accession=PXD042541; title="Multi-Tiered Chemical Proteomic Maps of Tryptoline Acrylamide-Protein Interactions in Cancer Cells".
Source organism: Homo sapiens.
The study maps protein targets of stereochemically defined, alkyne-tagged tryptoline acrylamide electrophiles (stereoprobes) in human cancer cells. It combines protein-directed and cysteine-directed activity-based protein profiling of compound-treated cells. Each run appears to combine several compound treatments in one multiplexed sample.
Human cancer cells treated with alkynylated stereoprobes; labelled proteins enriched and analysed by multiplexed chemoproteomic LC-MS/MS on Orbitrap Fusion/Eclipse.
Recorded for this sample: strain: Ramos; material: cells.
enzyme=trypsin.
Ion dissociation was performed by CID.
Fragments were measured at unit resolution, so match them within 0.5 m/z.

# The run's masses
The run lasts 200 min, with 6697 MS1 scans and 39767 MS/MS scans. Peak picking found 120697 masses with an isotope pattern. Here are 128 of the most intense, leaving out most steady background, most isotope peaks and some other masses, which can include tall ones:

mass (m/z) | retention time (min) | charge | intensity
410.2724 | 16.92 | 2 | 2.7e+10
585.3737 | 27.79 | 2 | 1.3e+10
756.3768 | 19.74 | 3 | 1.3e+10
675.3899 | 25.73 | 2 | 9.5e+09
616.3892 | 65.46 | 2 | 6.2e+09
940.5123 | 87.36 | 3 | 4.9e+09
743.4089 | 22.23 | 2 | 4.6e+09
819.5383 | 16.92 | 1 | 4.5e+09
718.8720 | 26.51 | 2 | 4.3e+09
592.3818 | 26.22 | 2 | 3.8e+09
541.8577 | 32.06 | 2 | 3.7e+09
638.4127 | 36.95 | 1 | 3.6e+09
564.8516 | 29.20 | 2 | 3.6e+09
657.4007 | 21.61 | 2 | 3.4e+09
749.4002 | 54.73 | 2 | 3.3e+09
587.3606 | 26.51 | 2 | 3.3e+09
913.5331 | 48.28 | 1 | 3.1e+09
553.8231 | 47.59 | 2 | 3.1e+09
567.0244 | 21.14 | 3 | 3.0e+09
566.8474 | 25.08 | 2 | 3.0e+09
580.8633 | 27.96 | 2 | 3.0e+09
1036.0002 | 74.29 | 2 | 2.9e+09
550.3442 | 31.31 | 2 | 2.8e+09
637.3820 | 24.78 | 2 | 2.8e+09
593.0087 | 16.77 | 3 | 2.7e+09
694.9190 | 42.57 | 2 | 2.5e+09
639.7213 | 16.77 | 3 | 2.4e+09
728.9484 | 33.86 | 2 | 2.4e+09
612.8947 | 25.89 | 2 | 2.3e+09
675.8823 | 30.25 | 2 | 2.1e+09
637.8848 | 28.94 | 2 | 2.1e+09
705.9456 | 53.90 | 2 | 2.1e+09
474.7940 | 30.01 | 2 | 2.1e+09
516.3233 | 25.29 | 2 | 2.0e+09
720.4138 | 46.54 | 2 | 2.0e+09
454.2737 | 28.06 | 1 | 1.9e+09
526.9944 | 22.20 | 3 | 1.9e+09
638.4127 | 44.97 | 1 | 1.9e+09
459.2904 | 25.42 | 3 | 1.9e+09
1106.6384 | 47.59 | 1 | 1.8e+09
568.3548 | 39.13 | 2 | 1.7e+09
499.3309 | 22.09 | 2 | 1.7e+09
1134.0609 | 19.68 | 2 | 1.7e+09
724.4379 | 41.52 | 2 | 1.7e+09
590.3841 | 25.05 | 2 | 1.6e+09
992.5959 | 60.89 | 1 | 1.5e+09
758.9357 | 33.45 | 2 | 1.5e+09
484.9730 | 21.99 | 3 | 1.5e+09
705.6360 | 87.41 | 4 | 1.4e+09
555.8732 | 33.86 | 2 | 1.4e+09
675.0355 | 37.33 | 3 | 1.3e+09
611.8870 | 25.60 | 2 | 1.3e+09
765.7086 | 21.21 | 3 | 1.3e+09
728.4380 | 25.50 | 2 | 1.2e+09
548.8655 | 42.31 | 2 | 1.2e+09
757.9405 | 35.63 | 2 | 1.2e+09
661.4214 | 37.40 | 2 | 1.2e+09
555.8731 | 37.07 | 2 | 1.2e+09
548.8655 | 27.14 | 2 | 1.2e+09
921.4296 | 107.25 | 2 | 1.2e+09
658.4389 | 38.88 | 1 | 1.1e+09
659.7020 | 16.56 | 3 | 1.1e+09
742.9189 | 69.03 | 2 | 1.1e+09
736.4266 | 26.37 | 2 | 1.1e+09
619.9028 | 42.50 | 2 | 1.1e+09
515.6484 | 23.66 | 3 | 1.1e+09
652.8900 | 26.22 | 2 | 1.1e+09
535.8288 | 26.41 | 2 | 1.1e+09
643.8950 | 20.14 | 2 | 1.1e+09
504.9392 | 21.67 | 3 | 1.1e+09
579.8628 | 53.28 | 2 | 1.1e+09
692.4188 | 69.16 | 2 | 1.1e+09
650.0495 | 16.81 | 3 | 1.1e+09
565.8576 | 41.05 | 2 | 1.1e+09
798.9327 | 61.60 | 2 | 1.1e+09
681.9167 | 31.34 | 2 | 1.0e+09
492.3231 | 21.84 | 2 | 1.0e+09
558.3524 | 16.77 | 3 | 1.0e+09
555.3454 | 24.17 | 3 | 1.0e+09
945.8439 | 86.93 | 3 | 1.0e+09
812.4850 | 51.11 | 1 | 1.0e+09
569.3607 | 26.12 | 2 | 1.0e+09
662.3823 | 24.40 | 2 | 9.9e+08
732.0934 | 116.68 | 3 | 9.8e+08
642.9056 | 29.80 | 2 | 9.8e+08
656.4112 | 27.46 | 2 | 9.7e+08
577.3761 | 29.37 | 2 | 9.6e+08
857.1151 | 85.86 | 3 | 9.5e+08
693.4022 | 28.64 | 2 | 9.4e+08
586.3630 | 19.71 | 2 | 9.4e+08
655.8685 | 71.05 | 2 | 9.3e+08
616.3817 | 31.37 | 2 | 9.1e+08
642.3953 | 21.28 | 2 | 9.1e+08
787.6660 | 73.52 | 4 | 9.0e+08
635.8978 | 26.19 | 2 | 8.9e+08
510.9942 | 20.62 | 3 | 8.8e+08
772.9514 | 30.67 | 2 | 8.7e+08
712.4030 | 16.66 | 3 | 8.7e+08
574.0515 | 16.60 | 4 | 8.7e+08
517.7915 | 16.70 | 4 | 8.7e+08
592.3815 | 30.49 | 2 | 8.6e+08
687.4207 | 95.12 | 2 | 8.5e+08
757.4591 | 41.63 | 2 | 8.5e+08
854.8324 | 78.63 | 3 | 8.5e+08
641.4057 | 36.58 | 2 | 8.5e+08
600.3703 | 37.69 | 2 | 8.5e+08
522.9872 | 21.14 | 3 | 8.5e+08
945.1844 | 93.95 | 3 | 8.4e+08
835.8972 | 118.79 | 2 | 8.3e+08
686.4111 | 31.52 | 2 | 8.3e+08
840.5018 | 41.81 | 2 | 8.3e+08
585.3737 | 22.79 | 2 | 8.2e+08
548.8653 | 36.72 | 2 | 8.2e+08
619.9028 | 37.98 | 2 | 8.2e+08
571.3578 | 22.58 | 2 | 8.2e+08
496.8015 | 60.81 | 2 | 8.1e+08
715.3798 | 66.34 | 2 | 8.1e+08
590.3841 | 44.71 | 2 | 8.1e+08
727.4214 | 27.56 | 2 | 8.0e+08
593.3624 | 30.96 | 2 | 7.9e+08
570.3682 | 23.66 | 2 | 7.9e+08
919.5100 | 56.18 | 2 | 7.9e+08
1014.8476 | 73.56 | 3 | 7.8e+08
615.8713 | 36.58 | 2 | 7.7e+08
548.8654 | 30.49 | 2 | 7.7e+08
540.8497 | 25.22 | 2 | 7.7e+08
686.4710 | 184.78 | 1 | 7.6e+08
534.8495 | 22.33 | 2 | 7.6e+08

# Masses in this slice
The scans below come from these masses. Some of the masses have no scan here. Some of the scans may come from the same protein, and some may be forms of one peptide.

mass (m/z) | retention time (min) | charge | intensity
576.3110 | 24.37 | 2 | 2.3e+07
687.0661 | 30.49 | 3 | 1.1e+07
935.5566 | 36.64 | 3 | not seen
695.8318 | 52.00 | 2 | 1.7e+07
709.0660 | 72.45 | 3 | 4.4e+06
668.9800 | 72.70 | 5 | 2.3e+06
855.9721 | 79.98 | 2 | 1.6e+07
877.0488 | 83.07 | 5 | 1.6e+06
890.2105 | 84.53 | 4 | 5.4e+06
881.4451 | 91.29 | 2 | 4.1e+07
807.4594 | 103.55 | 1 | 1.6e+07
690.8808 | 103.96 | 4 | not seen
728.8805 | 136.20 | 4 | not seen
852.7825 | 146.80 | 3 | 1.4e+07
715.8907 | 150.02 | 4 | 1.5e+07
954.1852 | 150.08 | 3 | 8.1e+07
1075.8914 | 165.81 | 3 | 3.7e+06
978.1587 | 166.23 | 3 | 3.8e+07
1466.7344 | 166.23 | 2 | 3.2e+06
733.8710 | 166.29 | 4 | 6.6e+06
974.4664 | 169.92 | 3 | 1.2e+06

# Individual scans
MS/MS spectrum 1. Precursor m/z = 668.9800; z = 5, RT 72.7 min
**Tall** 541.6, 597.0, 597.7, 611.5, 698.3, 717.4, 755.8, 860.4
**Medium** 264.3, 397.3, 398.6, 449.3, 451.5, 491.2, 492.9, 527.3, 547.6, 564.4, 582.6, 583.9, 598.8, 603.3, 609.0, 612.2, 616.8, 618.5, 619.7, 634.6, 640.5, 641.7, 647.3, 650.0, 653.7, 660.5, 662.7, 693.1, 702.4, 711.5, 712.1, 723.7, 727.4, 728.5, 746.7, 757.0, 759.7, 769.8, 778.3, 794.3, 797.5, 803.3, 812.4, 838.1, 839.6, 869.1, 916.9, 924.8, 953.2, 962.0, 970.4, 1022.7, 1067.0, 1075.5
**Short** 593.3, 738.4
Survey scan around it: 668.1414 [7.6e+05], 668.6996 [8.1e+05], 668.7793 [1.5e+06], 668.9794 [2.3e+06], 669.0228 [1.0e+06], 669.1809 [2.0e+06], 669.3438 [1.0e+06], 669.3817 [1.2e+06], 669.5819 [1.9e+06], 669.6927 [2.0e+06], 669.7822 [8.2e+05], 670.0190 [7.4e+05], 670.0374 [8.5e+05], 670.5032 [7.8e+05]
Best candidate: [TMTpro]-K[TMTpro]NEIVPIDSNLDAEILQDHHK[TMTpro] (prob. 0.99)
Source protein: Nesprin-1 (SYNE1, Q8NF91)
Interpreted peaks: y1 451.5, b3++ 491.2, y6++ or y11+++ 541.6, b4++ 547.6, b5++ 597.0, y13+++ 609.0, y8++ 662.7, y9++ 698.3, b7++ 702.4, y16+++ 717.4, y10++ 755.8, b8++ 759.7, y11++ 812.4, b10++ 860.4, b11++ 916.9

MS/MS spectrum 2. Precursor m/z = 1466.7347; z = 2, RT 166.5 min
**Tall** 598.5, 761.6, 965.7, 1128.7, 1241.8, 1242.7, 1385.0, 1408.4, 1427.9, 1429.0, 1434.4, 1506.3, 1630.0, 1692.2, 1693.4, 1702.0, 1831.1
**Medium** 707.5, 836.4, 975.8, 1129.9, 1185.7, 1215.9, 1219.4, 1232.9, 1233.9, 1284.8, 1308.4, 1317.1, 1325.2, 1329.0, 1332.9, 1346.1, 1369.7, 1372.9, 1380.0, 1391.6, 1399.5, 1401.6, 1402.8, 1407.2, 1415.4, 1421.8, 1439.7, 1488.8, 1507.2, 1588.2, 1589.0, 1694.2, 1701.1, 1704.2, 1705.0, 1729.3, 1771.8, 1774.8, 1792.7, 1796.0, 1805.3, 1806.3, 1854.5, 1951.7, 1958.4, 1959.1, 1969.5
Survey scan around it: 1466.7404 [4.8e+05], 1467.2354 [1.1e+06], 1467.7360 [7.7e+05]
Best candidate: [TMTpro]-GETDEEYLWC[Carbamidomethyl]IEQTLYFK[TMTpro] (prob. 0.99)
Source protein: Adenosylhomocysteinase (AHCY, P23526)
Interpreted peaks: y2 598.5, b4 707.5, y3 761.6, b5 836.4, b6 965.7, y5 975.8, b7 1128.7, b7 13C 1129.9, y7-NH3 1215.9, y7 1232.9, y7 13C 1233.9, b8 1241.8, b8 13C 1242.7, y8-NH3 1329.0, y8 1346.1, b9 1427.9, y9 1506.3, y9 13C 1507.2, y10 1692.2, b11 1701.1, y11 1805.3, y11 13C 1806.3

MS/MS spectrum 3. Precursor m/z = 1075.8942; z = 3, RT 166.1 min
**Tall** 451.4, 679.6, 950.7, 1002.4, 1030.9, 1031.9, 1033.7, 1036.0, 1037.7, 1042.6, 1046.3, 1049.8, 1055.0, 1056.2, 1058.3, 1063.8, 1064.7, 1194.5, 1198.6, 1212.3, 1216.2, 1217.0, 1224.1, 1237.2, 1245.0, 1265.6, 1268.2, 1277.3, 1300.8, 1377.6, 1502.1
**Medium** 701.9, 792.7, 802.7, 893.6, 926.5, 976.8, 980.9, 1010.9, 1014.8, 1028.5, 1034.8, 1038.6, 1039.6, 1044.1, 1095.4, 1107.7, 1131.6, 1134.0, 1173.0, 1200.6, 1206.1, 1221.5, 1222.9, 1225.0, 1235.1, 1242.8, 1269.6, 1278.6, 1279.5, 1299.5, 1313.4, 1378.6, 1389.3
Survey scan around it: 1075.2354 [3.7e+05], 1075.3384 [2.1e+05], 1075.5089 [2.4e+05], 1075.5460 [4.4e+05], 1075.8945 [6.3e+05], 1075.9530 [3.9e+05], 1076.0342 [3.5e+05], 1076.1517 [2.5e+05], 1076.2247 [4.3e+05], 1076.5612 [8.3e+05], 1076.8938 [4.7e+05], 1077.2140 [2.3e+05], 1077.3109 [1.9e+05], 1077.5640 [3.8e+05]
Best candidate: [TMTpro]-VGDIIDINEEVEEGWWSGTLNNK[TMTpro] (prob. 0.99)
Source protein: CD2-associated protein (CD2AP, Q9Y5K6)
Interpreted peaks: y1 451.4, y3 679.6, y4 792.7, b5 802.7, y5 893.6, y6 950.7, b15++ 1002.4, b7 1030.9, b7 13C 1031.9, y7 1037.7, y7 13C 1038.6, b16++ 1095.4, y19++ 1269.6

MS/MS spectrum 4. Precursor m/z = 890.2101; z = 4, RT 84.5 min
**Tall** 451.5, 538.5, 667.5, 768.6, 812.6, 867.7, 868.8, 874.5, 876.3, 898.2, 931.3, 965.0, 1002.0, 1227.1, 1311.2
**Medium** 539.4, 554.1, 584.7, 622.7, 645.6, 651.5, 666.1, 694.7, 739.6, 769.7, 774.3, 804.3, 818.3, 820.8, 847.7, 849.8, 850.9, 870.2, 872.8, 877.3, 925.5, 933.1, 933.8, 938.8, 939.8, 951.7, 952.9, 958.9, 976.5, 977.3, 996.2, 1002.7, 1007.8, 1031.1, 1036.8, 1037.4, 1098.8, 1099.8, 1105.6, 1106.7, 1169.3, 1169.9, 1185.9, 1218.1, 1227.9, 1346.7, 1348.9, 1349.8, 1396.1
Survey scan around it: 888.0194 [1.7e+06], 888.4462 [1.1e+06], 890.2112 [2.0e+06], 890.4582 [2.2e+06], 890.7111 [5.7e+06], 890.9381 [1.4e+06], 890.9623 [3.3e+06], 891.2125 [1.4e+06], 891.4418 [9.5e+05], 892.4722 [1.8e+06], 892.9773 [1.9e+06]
Best candidate: [TMTpro]-GEVTEMFSYEESNPK[TMTpro]DPAAVTESK[TMTpro] (prob. 0.99)
Source protein: Signal peptide peptidase (HM13, Q8TCT9)
Interpreted peaks: y1 451.5, y2 538.5, y2 13C 539.4, y8++ 554.1, y12+++ 622.7, y3 667.5, y14+++ 694.7, y4 768.6, y4 13C 769.7, b12++ 847.7, y5 867.7, y18+++ 870.2, y11++ 876.3, y12++ 933.1, y6 938.8, y6 13C 939.8, b6 951.7, b6 13C 952.9, b7 1098.8, b7 13C 1099.8, y15++ 1105.6, y8 1106.7, b15++ 1169.3, b16++ 1227.1, b9 1348.9, b9 13C 1349.8, b20++ 1396.1

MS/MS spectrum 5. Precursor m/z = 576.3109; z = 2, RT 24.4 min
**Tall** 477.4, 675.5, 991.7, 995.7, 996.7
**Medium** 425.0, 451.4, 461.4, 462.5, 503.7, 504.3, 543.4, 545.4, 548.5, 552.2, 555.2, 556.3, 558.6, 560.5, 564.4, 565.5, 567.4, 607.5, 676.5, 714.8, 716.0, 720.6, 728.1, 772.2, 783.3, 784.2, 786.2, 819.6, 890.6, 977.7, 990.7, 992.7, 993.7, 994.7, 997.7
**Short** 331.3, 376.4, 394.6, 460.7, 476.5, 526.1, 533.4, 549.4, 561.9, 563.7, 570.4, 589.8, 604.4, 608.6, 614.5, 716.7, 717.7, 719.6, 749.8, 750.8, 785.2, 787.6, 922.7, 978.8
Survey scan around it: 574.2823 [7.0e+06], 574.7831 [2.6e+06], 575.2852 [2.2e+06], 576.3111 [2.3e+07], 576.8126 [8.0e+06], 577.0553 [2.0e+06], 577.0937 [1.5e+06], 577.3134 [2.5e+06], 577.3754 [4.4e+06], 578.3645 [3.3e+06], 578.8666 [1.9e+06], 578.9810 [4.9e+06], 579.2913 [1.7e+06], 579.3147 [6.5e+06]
Best candidate: [TMTpro]-GDWGVASR (prob. 0.40)
Source protein: Uncharacterized protein C9orf40 (C9orf40, Q8IXQ3), if the peptide is right
Interpreted peaks: b2 477.4, p-H2O++ 567.4, y6 675.5, y6 13C 676.5, b4 720.6, b5 819.6, b6 890.6, b7 977.7, b7 13C 978.8

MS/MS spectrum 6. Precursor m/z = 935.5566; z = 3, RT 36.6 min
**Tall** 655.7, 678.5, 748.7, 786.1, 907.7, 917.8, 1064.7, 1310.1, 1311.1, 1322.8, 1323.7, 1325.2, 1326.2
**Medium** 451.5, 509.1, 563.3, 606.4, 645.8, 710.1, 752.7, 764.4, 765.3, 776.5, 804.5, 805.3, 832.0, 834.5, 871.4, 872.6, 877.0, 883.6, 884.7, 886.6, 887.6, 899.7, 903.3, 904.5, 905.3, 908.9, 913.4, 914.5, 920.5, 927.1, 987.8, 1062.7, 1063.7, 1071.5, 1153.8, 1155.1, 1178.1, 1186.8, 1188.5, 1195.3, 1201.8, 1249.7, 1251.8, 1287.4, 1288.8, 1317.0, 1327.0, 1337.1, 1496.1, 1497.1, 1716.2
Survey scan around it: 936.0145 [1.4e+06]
Best candidate: [TMTpro]-EEDSANLK[TMTpro]PSELK[TMTpro]K[TMTpro] (prob. 0.99)
Source protein: CD2-associated protein (CD2AP, Q9Y5K6)
Interpreted peaks: y1 451.5, y6++ 655.7, b3 678.5, y11+++ 710.1, b8++ 748.7, y2 883.6, y6 1310.1, y6 13C 1311.1, b8 1496.1, b8 13C 1497.1

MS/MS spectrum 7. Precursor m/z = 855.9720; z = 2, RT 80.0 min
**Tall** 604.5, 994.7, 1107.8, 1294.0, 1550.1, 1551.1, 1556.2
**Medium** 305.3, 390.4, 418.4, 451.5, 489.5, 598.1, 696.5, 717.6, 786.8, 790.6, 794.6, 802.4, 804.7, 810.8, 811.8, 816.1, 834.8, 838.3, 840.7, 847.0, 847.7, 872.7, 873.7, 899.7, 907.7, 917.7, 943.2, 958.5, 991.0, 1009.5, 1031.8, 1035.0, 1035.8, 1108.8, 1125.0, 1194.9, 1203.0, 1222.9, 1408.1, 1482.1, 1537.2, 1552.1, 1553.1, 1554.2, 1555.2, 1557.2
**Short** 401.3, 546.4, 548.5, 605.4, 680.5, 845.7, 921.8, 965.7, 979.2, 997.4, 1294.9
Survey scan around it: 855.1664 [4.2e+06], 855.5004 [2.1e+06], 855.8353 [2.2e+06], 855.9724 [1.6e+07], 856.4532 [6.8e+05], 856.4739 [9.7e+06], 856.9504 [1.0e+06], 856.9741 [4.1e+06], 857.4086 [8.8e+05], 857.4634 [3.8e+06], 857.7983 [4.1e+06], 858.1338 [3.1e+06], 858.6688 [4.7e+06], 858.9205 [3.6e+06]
Best candidate: [TMTpro]-LADISINYVNER (prob. 0.99)
Source protein: E3 ubiquitin-protein ligase listerin (LTN1, O94822)
Interpreted peaks: a1 390.4, y3-NH3 401.3, y3 or b1 418.4, b2 489.5, b3 604.5, b3 13C 605.4, y5 680.5, b4 717.6, b5-H2O 786.8, y6 794.6, b5 804.7, p-H2O++ 847.0, b6-H2O 899.7, y7 907.7, b6 917.7, y8 994.7, b7 1031.8, y9 1107.8, y9 13C 1108.8, b8 1194.9, y10 1222.9, b9 or y11 1294.0, b10 1408.1, b11 1537.2

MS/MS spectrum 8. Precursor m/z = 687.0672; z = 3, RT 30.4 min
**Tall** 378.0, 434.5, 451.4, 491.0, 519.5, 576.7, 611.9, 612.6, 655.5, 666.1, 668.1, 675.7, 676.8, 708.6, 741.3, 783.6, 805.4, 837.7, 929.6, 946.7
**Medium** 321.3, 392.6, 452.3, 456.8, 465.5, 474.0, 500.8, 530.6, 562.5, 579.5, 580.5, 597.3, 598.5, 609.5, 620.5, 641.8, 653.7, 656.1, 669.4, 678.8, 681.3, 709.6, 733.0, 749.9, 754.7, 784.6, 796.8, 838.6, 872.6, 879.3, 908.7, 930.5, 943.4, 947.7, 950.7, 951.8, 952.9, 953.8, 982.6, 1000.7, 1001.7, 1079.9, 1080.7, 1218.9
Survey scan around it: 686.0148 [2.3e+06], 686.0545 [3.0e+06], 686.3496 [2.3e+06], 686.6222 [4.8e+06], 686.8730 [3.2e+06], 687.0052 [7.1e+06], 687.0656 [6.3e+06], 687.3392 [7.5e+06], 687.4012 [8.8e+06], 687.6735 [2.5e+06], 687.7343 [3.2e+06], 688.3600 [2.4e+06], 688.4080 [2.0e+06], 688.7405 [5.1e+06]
Best candidate: [TMTpro]-HQAILLGNAEEQK[TMTpro] (prob. 0.99)
Source protein: Abnormal spindle-like microcephaly-associated protein (ASPM, Q8IZT6)
Interpreted peaks: b3++ 321.3, b4++ 378.0, b5++ 434.5, y1 451.4, y1 13C 452.3, b6++ 491.0, b7++ 519.5, y2-NH3 562.5, b8++ 576.7, y2 579.5, y2 13C 580.5, y8++ 597.3, b9++ 611.9, y9++ 653.7, b10++ 676.8, p-H2O+++ 681.3, y3 708.6, y3 13C 709.6, b11++ 741.3, b4 754.7, b12++ 805.4, y4 837.7, y4 13C 838.6, y5 908.7, y7 1079.9, y7 13C 1080.7

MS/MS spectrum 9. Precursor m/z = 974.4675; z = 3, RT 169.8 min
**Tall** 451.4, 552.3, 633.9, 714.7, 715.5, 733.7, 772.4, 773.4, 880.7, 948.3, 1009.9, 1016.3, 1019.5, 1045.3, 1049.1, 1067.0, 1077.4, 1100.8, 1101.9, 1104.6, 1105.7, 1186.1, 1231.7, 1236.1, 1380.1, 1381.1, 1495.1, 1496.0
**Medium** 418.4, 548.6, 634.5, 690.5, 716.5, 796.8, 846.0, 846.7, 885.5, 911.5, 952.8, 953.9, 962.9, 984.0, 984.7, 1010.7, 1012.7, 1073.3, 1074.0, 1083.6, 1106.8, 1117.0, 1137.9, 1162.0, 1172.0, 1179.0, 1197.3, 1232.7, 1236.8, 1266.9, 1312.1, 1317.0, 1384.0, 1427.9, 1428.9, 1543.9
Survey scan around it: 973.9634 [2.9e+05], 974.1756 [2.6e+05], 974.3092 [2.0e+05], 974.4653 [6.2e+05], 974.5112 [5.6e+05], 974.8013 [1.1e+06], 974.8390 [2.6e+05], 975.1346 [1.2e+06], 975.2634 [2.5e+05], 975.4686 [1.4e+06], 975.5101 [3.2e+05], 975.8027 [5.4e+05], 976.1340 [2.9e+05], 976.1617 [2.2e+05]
Best candidate: [TMTpro]-LSEVFEQEIDPVMQSLGYC[Carbamidomethyl]C[Carbamidomethyl]GR (prob. 0.99)
Source protein: Histone acetyltransferase p300 (EP300, Q09472)
Interpreted peaks: b1 418.4, y4 552.3, b3 634.5, y12++ 714.7, b4 733.7, b11++ 796.8, b12++ 846.0, b5 880.7, y7 885.5, y16-H2O++ 948.3, b6 1009.9, b6 13C 1010.7, b15++ 1019.5, b16-H2O++ 1067.0, y9-NH3 1083.6, y9 1100.8, b17++ 1104.6, b7 1137.9, b18++ 1186.1, y10 1231.7, y10 13C 1232.7, b8 1266.9, b9 1380.1, b9 13C 1381.1, y12 1427.9, y12 13C 1428.9, b10 1495.1, b10 13C 1496.0

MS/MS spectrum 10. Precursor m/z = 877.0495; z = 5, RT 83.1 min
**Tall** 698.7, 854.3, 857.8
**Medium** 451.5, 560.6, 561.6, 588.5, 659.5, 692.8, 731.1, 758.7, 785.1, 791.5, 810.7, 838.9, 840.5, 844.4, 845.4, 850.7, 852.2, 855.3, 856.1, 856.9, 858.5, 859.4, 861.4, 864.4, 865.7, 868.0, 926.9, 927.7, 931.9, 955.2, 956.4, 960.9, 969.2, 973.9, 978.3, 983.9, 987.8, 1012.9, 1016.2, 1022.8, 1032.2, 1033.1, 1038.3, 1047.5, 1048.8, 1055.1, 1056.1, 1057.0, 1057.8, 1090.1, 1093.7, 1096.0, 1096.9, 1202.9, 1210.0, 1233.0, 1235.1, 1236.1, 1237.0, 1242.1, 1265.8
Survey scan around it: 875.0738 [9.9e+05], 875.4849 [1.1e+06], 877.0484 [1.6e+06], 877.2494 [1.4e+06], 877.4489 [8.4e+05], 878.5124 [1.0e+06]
Best candidate: unassigned

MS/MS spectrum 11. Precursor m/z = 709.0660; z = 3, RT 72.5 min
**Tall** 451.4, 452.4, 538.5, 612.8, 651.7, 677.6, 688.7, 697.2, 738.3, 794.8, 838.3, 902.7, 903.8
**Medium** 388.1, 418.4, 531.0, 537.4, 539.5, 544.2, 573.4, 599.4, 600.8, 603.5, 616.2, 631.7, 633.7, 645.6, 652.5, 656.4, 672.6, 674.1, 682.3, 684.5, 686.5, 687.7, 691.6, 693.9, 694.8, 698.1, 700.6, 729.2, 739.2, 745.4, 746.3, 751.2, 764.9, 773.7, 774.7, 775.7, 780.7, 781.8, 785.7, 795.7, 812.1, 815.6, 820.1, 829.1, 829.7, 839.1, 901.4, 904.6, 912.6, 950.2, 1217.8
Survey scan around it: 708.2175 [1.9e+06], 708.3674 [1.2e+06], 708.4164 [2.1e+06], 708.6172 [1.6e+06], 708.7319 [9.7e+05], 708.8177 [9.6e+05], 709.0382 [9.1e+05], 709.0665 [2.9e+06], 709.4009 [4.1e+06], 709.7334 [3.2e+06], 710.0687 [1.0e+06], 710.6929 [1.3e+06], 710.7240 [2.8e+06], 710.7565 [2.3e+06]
Best candidate: [TMTpro]-LQVEQPSMQELSK[TMTpro] (prob. 0.99)
Source protein: Nesprin-1 (SYNE1, Q8NF91)
Interpreted peaks: b1 418.4, y1 451.4, y1 13C 452.4, y2 538.5, y2 13C 539.5, b7++ 544.2, y8-H2O++ 603.5, y8++ 612.8, b3 645.6, y3 651.7, y3 13C 652.5, b10-H2O++ 729.2, b10++ 738.3, y4 780.7, b11-H2O++ 785.7, b11++ 794.8, b12-H2O++ 829.1, b12++ 838.3, b5 902.7, b5 13C 903.8, b8 1217.8

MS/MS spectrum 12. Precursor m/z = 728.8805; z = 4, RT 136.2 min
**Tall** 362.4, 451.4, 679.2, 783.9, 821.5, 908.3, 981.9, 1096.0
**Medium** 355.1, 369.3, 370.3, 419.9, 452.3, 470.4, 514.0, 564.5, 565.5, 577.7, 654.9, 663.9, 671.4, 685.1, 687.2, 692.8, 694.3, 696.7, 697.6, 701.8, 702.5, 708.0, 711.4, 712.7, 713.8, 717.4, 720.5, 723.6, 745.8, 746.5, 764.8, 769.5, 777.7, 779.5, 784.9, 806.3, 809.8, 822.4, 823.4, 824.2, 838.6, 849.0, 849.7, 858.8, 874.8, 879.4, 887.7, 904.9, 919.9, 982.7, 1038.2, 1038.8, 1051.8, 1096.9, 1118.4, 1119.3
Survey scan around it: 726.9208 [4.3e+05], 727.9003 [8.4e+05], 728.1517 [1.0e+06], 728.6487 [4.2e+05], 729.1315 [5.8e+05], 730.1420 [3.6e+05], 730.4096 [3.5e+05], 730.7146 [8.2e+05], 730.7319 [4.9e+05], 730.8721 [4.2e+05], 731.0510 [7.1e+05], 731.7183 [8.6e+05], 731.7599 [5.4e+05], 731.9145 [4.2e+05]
Best candidate: [TMTpro]-SYSAVDVLQTLEHVDLDPQEPPR (prob. 0.90)
Source protein: Malonyl-CoA-acyl carrier protein transacylase, mitochondrial (MCAT, Q8IVS2)
Interpreted peaks: y6++ 362.4, y3 369.3, y3 13C 370.3, y6 723.6, b12++ 806.3, y7 838.6, b13++ 874.8, y15++ 887.7, b15++ 981.9, b16++ 1038.2, b17++ 1096.0

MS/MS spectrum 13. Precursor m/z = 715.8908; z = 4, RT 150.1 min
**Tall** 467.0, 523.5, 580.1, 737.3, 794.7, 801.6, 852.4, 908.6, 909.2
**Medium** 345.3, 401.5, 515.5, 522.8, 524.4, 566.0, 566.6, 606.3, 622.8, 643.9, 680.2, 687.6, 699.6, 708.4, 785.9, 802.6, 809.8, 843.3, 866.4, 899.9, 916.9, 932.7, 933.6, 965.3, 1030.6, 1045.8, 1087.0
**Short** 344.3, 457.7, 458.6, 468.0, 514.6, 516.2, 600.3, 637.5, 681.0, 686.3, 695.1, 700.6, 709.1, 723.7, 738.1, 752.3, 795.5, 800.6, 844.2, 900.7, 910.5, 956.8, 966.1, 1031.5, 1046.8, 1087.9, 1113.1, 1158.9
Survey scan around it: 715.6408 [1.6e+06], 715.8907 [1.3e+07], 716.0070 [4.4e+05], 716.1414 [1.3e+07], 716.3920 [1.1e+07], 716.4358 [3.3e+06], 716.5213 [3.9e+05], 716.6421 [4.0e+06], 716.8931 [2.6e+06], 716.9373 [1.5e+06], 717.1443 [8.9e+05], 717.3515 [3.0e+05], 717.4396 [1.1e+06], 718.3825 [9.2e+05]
Best candidate: [TMTpro]-DGPLNMILDDGGDLTNLIHTK[TMTpro] (prob. 0.99)
Source protein: Adenosylhomocysteinase (AHCY, P23526)
Interpreted peaks: b5++ 401.5, b6++ or y10-H2O+++ 467.0, y6++ 515.5, b7++ 523.5, y7++ 566.0, b8++ 580.1, y14+++ 606.3, y8++ 622.8, y9++ 680.2, b4 687.6, b10++ 695.1, y10-H2O++ 699.6, y10++ 708.4, b11++ 723.7, y11++ 737.3, b12++ 752.3, y12++ 794.7, b5 801.6, y13-H2O++ 843.3, y13++ 852.4, y14-H2O++ 899.9, y14++ 908.6, b15++ 916.9, b6 932.7, b6 13C 933.6, y15++ 965.3, b7 1045.8, b7 13C 1046.8, b18++ 1087.0, b8 1158.9

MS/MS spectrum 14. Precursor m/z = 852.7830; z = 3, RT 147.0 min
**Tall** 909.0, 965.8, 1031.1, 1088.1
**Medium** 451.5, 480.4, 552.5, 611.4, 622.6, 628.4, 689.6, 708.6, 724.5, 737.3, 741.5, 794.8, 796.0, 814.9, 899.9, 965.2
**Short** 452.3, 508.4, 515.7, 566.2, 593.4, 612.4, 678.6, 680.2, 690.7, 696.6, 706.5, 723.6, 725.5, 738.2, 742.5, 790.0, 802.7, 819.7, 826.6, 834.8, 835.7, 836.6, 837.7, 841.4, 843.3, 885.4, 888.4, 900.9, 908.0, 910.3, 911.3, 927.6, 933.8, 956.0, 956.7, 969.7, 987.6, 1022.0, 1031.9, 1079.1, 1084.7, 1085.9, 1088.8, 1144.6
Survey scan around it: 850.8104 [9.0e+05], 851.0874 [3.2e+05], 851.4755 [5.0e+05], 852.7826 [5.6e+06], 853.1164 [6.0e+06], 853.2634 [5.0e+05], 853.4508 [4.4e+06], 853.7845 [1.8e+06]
Against scan 13, this peptide measures about 304.21 Da lighter. Shared peaks include scan 13's y10++, y11++, y12++ and y15++. Shifted by that mass: that scan's b6 to 628.4, b7 to 741.5.
Best candidate: DGPLNMILDDGGDLTNLIHTK[TMTpro] (prob. 0.99)
Source protein: Adenosylhomocysteinase (AHCY, P23526)
Interpreted peaks: y1 451.5, b5-NH3 480.4, y2 552.5, b6-NH3 611.4, b6-NH3 13C 612.4, b6 628.4, y3 689.6, y3 13C 690.7, y10++ 708.6, b7-NH3 724.5, b7-NH3 13C 725.5, y11++ 737.3, b7 741.5, b7 13C 742.5, y12++ 794.8, y4 802.7, y15++ 965.2, b10 1084.7, b10 13C 1085.9, y17++ 1088.1

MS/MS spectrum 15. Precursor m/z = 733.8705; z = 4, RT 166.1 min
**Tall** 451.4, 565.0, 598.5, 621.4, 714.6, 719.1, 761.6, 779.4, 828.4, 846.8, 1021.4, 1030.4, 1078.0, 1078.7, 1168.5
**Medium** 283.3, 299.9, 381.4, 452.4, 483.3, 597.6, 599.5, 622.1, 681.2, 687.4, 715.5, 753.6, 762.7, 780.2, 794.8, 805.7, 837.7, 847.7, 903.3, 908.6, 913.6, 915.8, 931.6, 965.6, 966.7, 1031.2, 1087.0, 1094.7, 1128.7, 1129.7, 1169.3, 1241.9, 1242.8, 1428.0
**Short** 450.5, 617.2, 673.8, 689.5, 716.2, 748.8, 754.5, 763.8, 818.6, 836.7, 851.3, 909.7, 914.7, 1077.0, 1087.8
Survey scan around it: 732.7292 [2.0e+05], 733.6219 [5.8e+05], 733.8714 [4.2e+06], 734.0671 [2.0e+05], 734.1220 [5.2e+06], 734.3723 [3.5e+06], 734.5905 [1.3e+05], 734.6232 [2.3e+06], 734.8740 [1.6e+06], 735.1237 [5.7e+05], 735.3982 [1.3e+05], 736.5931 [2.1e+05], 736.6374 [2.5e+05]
The same neutral mass as scan 2, at another charge and at about the same time. Shared peaks include scan 2's b5, b6, b7, b9, y2 and y3.
Best candidate: [TMTpro]-GETDEEYLWC[Carbamidomethyl]IEQTLYFK[TMTpro] (prob. 0.99)
Source protein: Adenosylhomocysteinase (AHCY, P23526)
Interpreted peaks: y2++ 299.9, y3++ 381.4, y1 451.4, y1 13C 452.4, b7++ 565.0, y2 598.5, y2 13C 599.5, y7++ 617.2, b8++ 621.4, b4-H2O 689.5, b9++ 714.6, y9++ 753.6, y3 761.6, y3 13C 762.7, b10++ 794.8, b5-H2O 818.6, b5 836.7, y10-H2O++ 837.7, y10++ 846.8, y11++ 903.3, b12++ 915.8, b6 965.6, b6 13C 966.7, b14++ 1030.4, b15-H2O++ 1078.0, b7 1128.7, b7 13C 1129.7, b16++ 1168.5, b17++ or b8 1241.9, b9 1428.0

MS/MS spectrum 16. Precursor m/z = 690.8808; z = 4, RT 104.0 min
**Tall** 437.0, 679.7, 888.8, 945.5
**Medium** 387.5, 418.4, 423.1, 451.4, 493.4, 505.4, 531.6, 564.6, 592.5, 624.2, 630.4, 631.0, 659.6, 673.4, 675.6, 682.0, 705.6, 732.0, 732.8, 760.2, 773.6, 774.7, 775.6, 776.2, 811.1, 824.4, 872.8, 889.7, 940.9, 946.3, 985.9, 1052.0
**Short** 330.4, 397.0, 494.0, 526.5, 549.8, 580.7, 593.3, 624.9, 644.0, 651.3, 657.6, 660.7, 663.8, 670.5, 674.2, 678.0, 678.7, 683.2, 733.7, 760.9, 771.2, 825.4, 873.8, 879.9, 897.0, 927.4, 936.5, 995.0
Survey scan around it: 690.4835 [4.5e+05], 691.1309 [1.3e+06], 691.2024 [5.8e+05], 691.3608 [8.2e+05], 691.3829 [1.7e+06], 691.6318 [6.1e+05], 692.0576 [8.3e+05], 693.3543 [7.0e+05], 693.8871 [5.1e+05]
Best candidate: [TMTpro]-LLQNVLEQEQEQVLYSRPNR (prob. 0.99)
Source protein: Nesprin-1 (SYNE1, Q8NF91)
Interpreted peaks: b4++ 387.5, b1 418.4, b5++ 437.0, b2 531.6, b3 659.6, b3 13C 660.7, y12++ 760.2, b4 773.6, b4 13C 774.7, y6-NH3 775.6, y13++ 824.4, b5 872.8, b5 13C 873.8, y14++ 888.8, y15++ 945.5, y17++ 1052.0

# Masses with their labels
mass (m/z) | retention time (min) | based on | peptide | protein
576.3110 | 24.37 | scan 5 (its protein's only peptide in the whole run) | [TMTpro]-GDWGVASR (only a guess) | C9orf40, if the peptide is right (rests on one peptide)
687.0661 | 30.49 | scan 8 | [TMTpro]-HQAILLGNAEEQK[TMTpro] | ASPM
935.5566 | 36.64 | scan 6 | [TMTpro]-EEDSANLK[TMTpro]PSELK[TMTpro]K[TMTpro] | CD2AP
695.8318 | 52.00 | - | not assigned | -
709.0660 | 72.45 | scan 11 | [TMTpro]-LQVEQPSMQELSK[TMTpro] | SYNE1
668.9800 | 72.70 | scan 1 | [TMTpro]-K[TMTpro]NEIVPIDSNLDAEILQDHHK[TMTpro] | SYNE1
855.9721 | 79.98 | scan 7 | [TMTpro]-LADISINYVNER | LTN1
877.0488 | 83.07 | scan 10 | not assigned | -
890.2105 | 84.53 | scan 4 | [TMTpro]-GEVTEMFSYEESNPK[TMTpro]DPAAVTESK[TMTpro] | HM13
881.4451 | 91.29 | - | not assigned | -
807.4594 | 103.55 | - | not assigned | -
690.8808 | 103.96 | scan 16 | [TMTpro]-LLQNVLEQEQEQVLYSRPNR | SYNE1
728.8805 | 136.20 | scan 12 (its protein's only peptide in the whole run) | [TMTpro]-SYSAVDVLQTLEHVDLDPQEPPR | MCAT (rests on one peptide)
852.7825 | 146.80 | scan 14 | DGPLNMILDDGGDLTNLIHTK[TMTpro] | AHCY
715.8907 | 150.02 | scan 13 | [TMTpro]-DGPLNMILDDGGDLTNLIHTK[TMTpro] | AHCY
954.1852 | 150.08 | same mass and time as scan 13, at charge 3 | [TMTpro]-DGPLNMILDDGGDLTNLIHTK[TMTpro] | AHCY
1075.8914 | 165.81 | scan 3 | [TMTpro]-VGDIIDINEEVEEGWWSGTLNNK[TMTpro] | CD2AP
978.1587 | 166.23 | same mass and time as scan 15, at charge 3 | [TMTpro]-GETDEEYLWC[Carbamidomethyl]IEQTLYFK[TMTpro] | AHCY
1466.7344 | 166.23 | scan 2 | [TMTpro]-GETDEEYLWC[Carbamidomethyl]IEQTLYFK[TMTpro] | AHCY
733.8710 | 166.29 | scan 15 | [TMTpro]-GETDEEYLWC[Carbamidomethyl]IEQTLYFK[TMTpro] | AHCY
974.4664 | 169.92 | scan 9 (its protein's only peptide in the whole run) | [TMTpro]-LSEVFEQEIDPVMQSLGYC[Carbamidomethyl]C[Carbamidomethyl]GR | EP300 (rests on one peptide)

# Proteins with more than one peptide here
- Scans 1, 11 and 16: 3 peptides of Nesprin-1 (SYNE1, Q8NF91). These scans cover residues 6312-6331, 6550-6562 and 8573-8593 of its 8797 residues.
- Scans 2, 13, 14 and 15: 2 peptides of Adenosylhomocysteinase (AHCY, P23526). These scans cover residues 104-142 of its 432 residues.
- Scans 3 and 6: 2 peptides of CD2-associated protein (CD2AP, Q9Y5K6). These scans cover residues 131-153 and 524-537 of its 639 residues.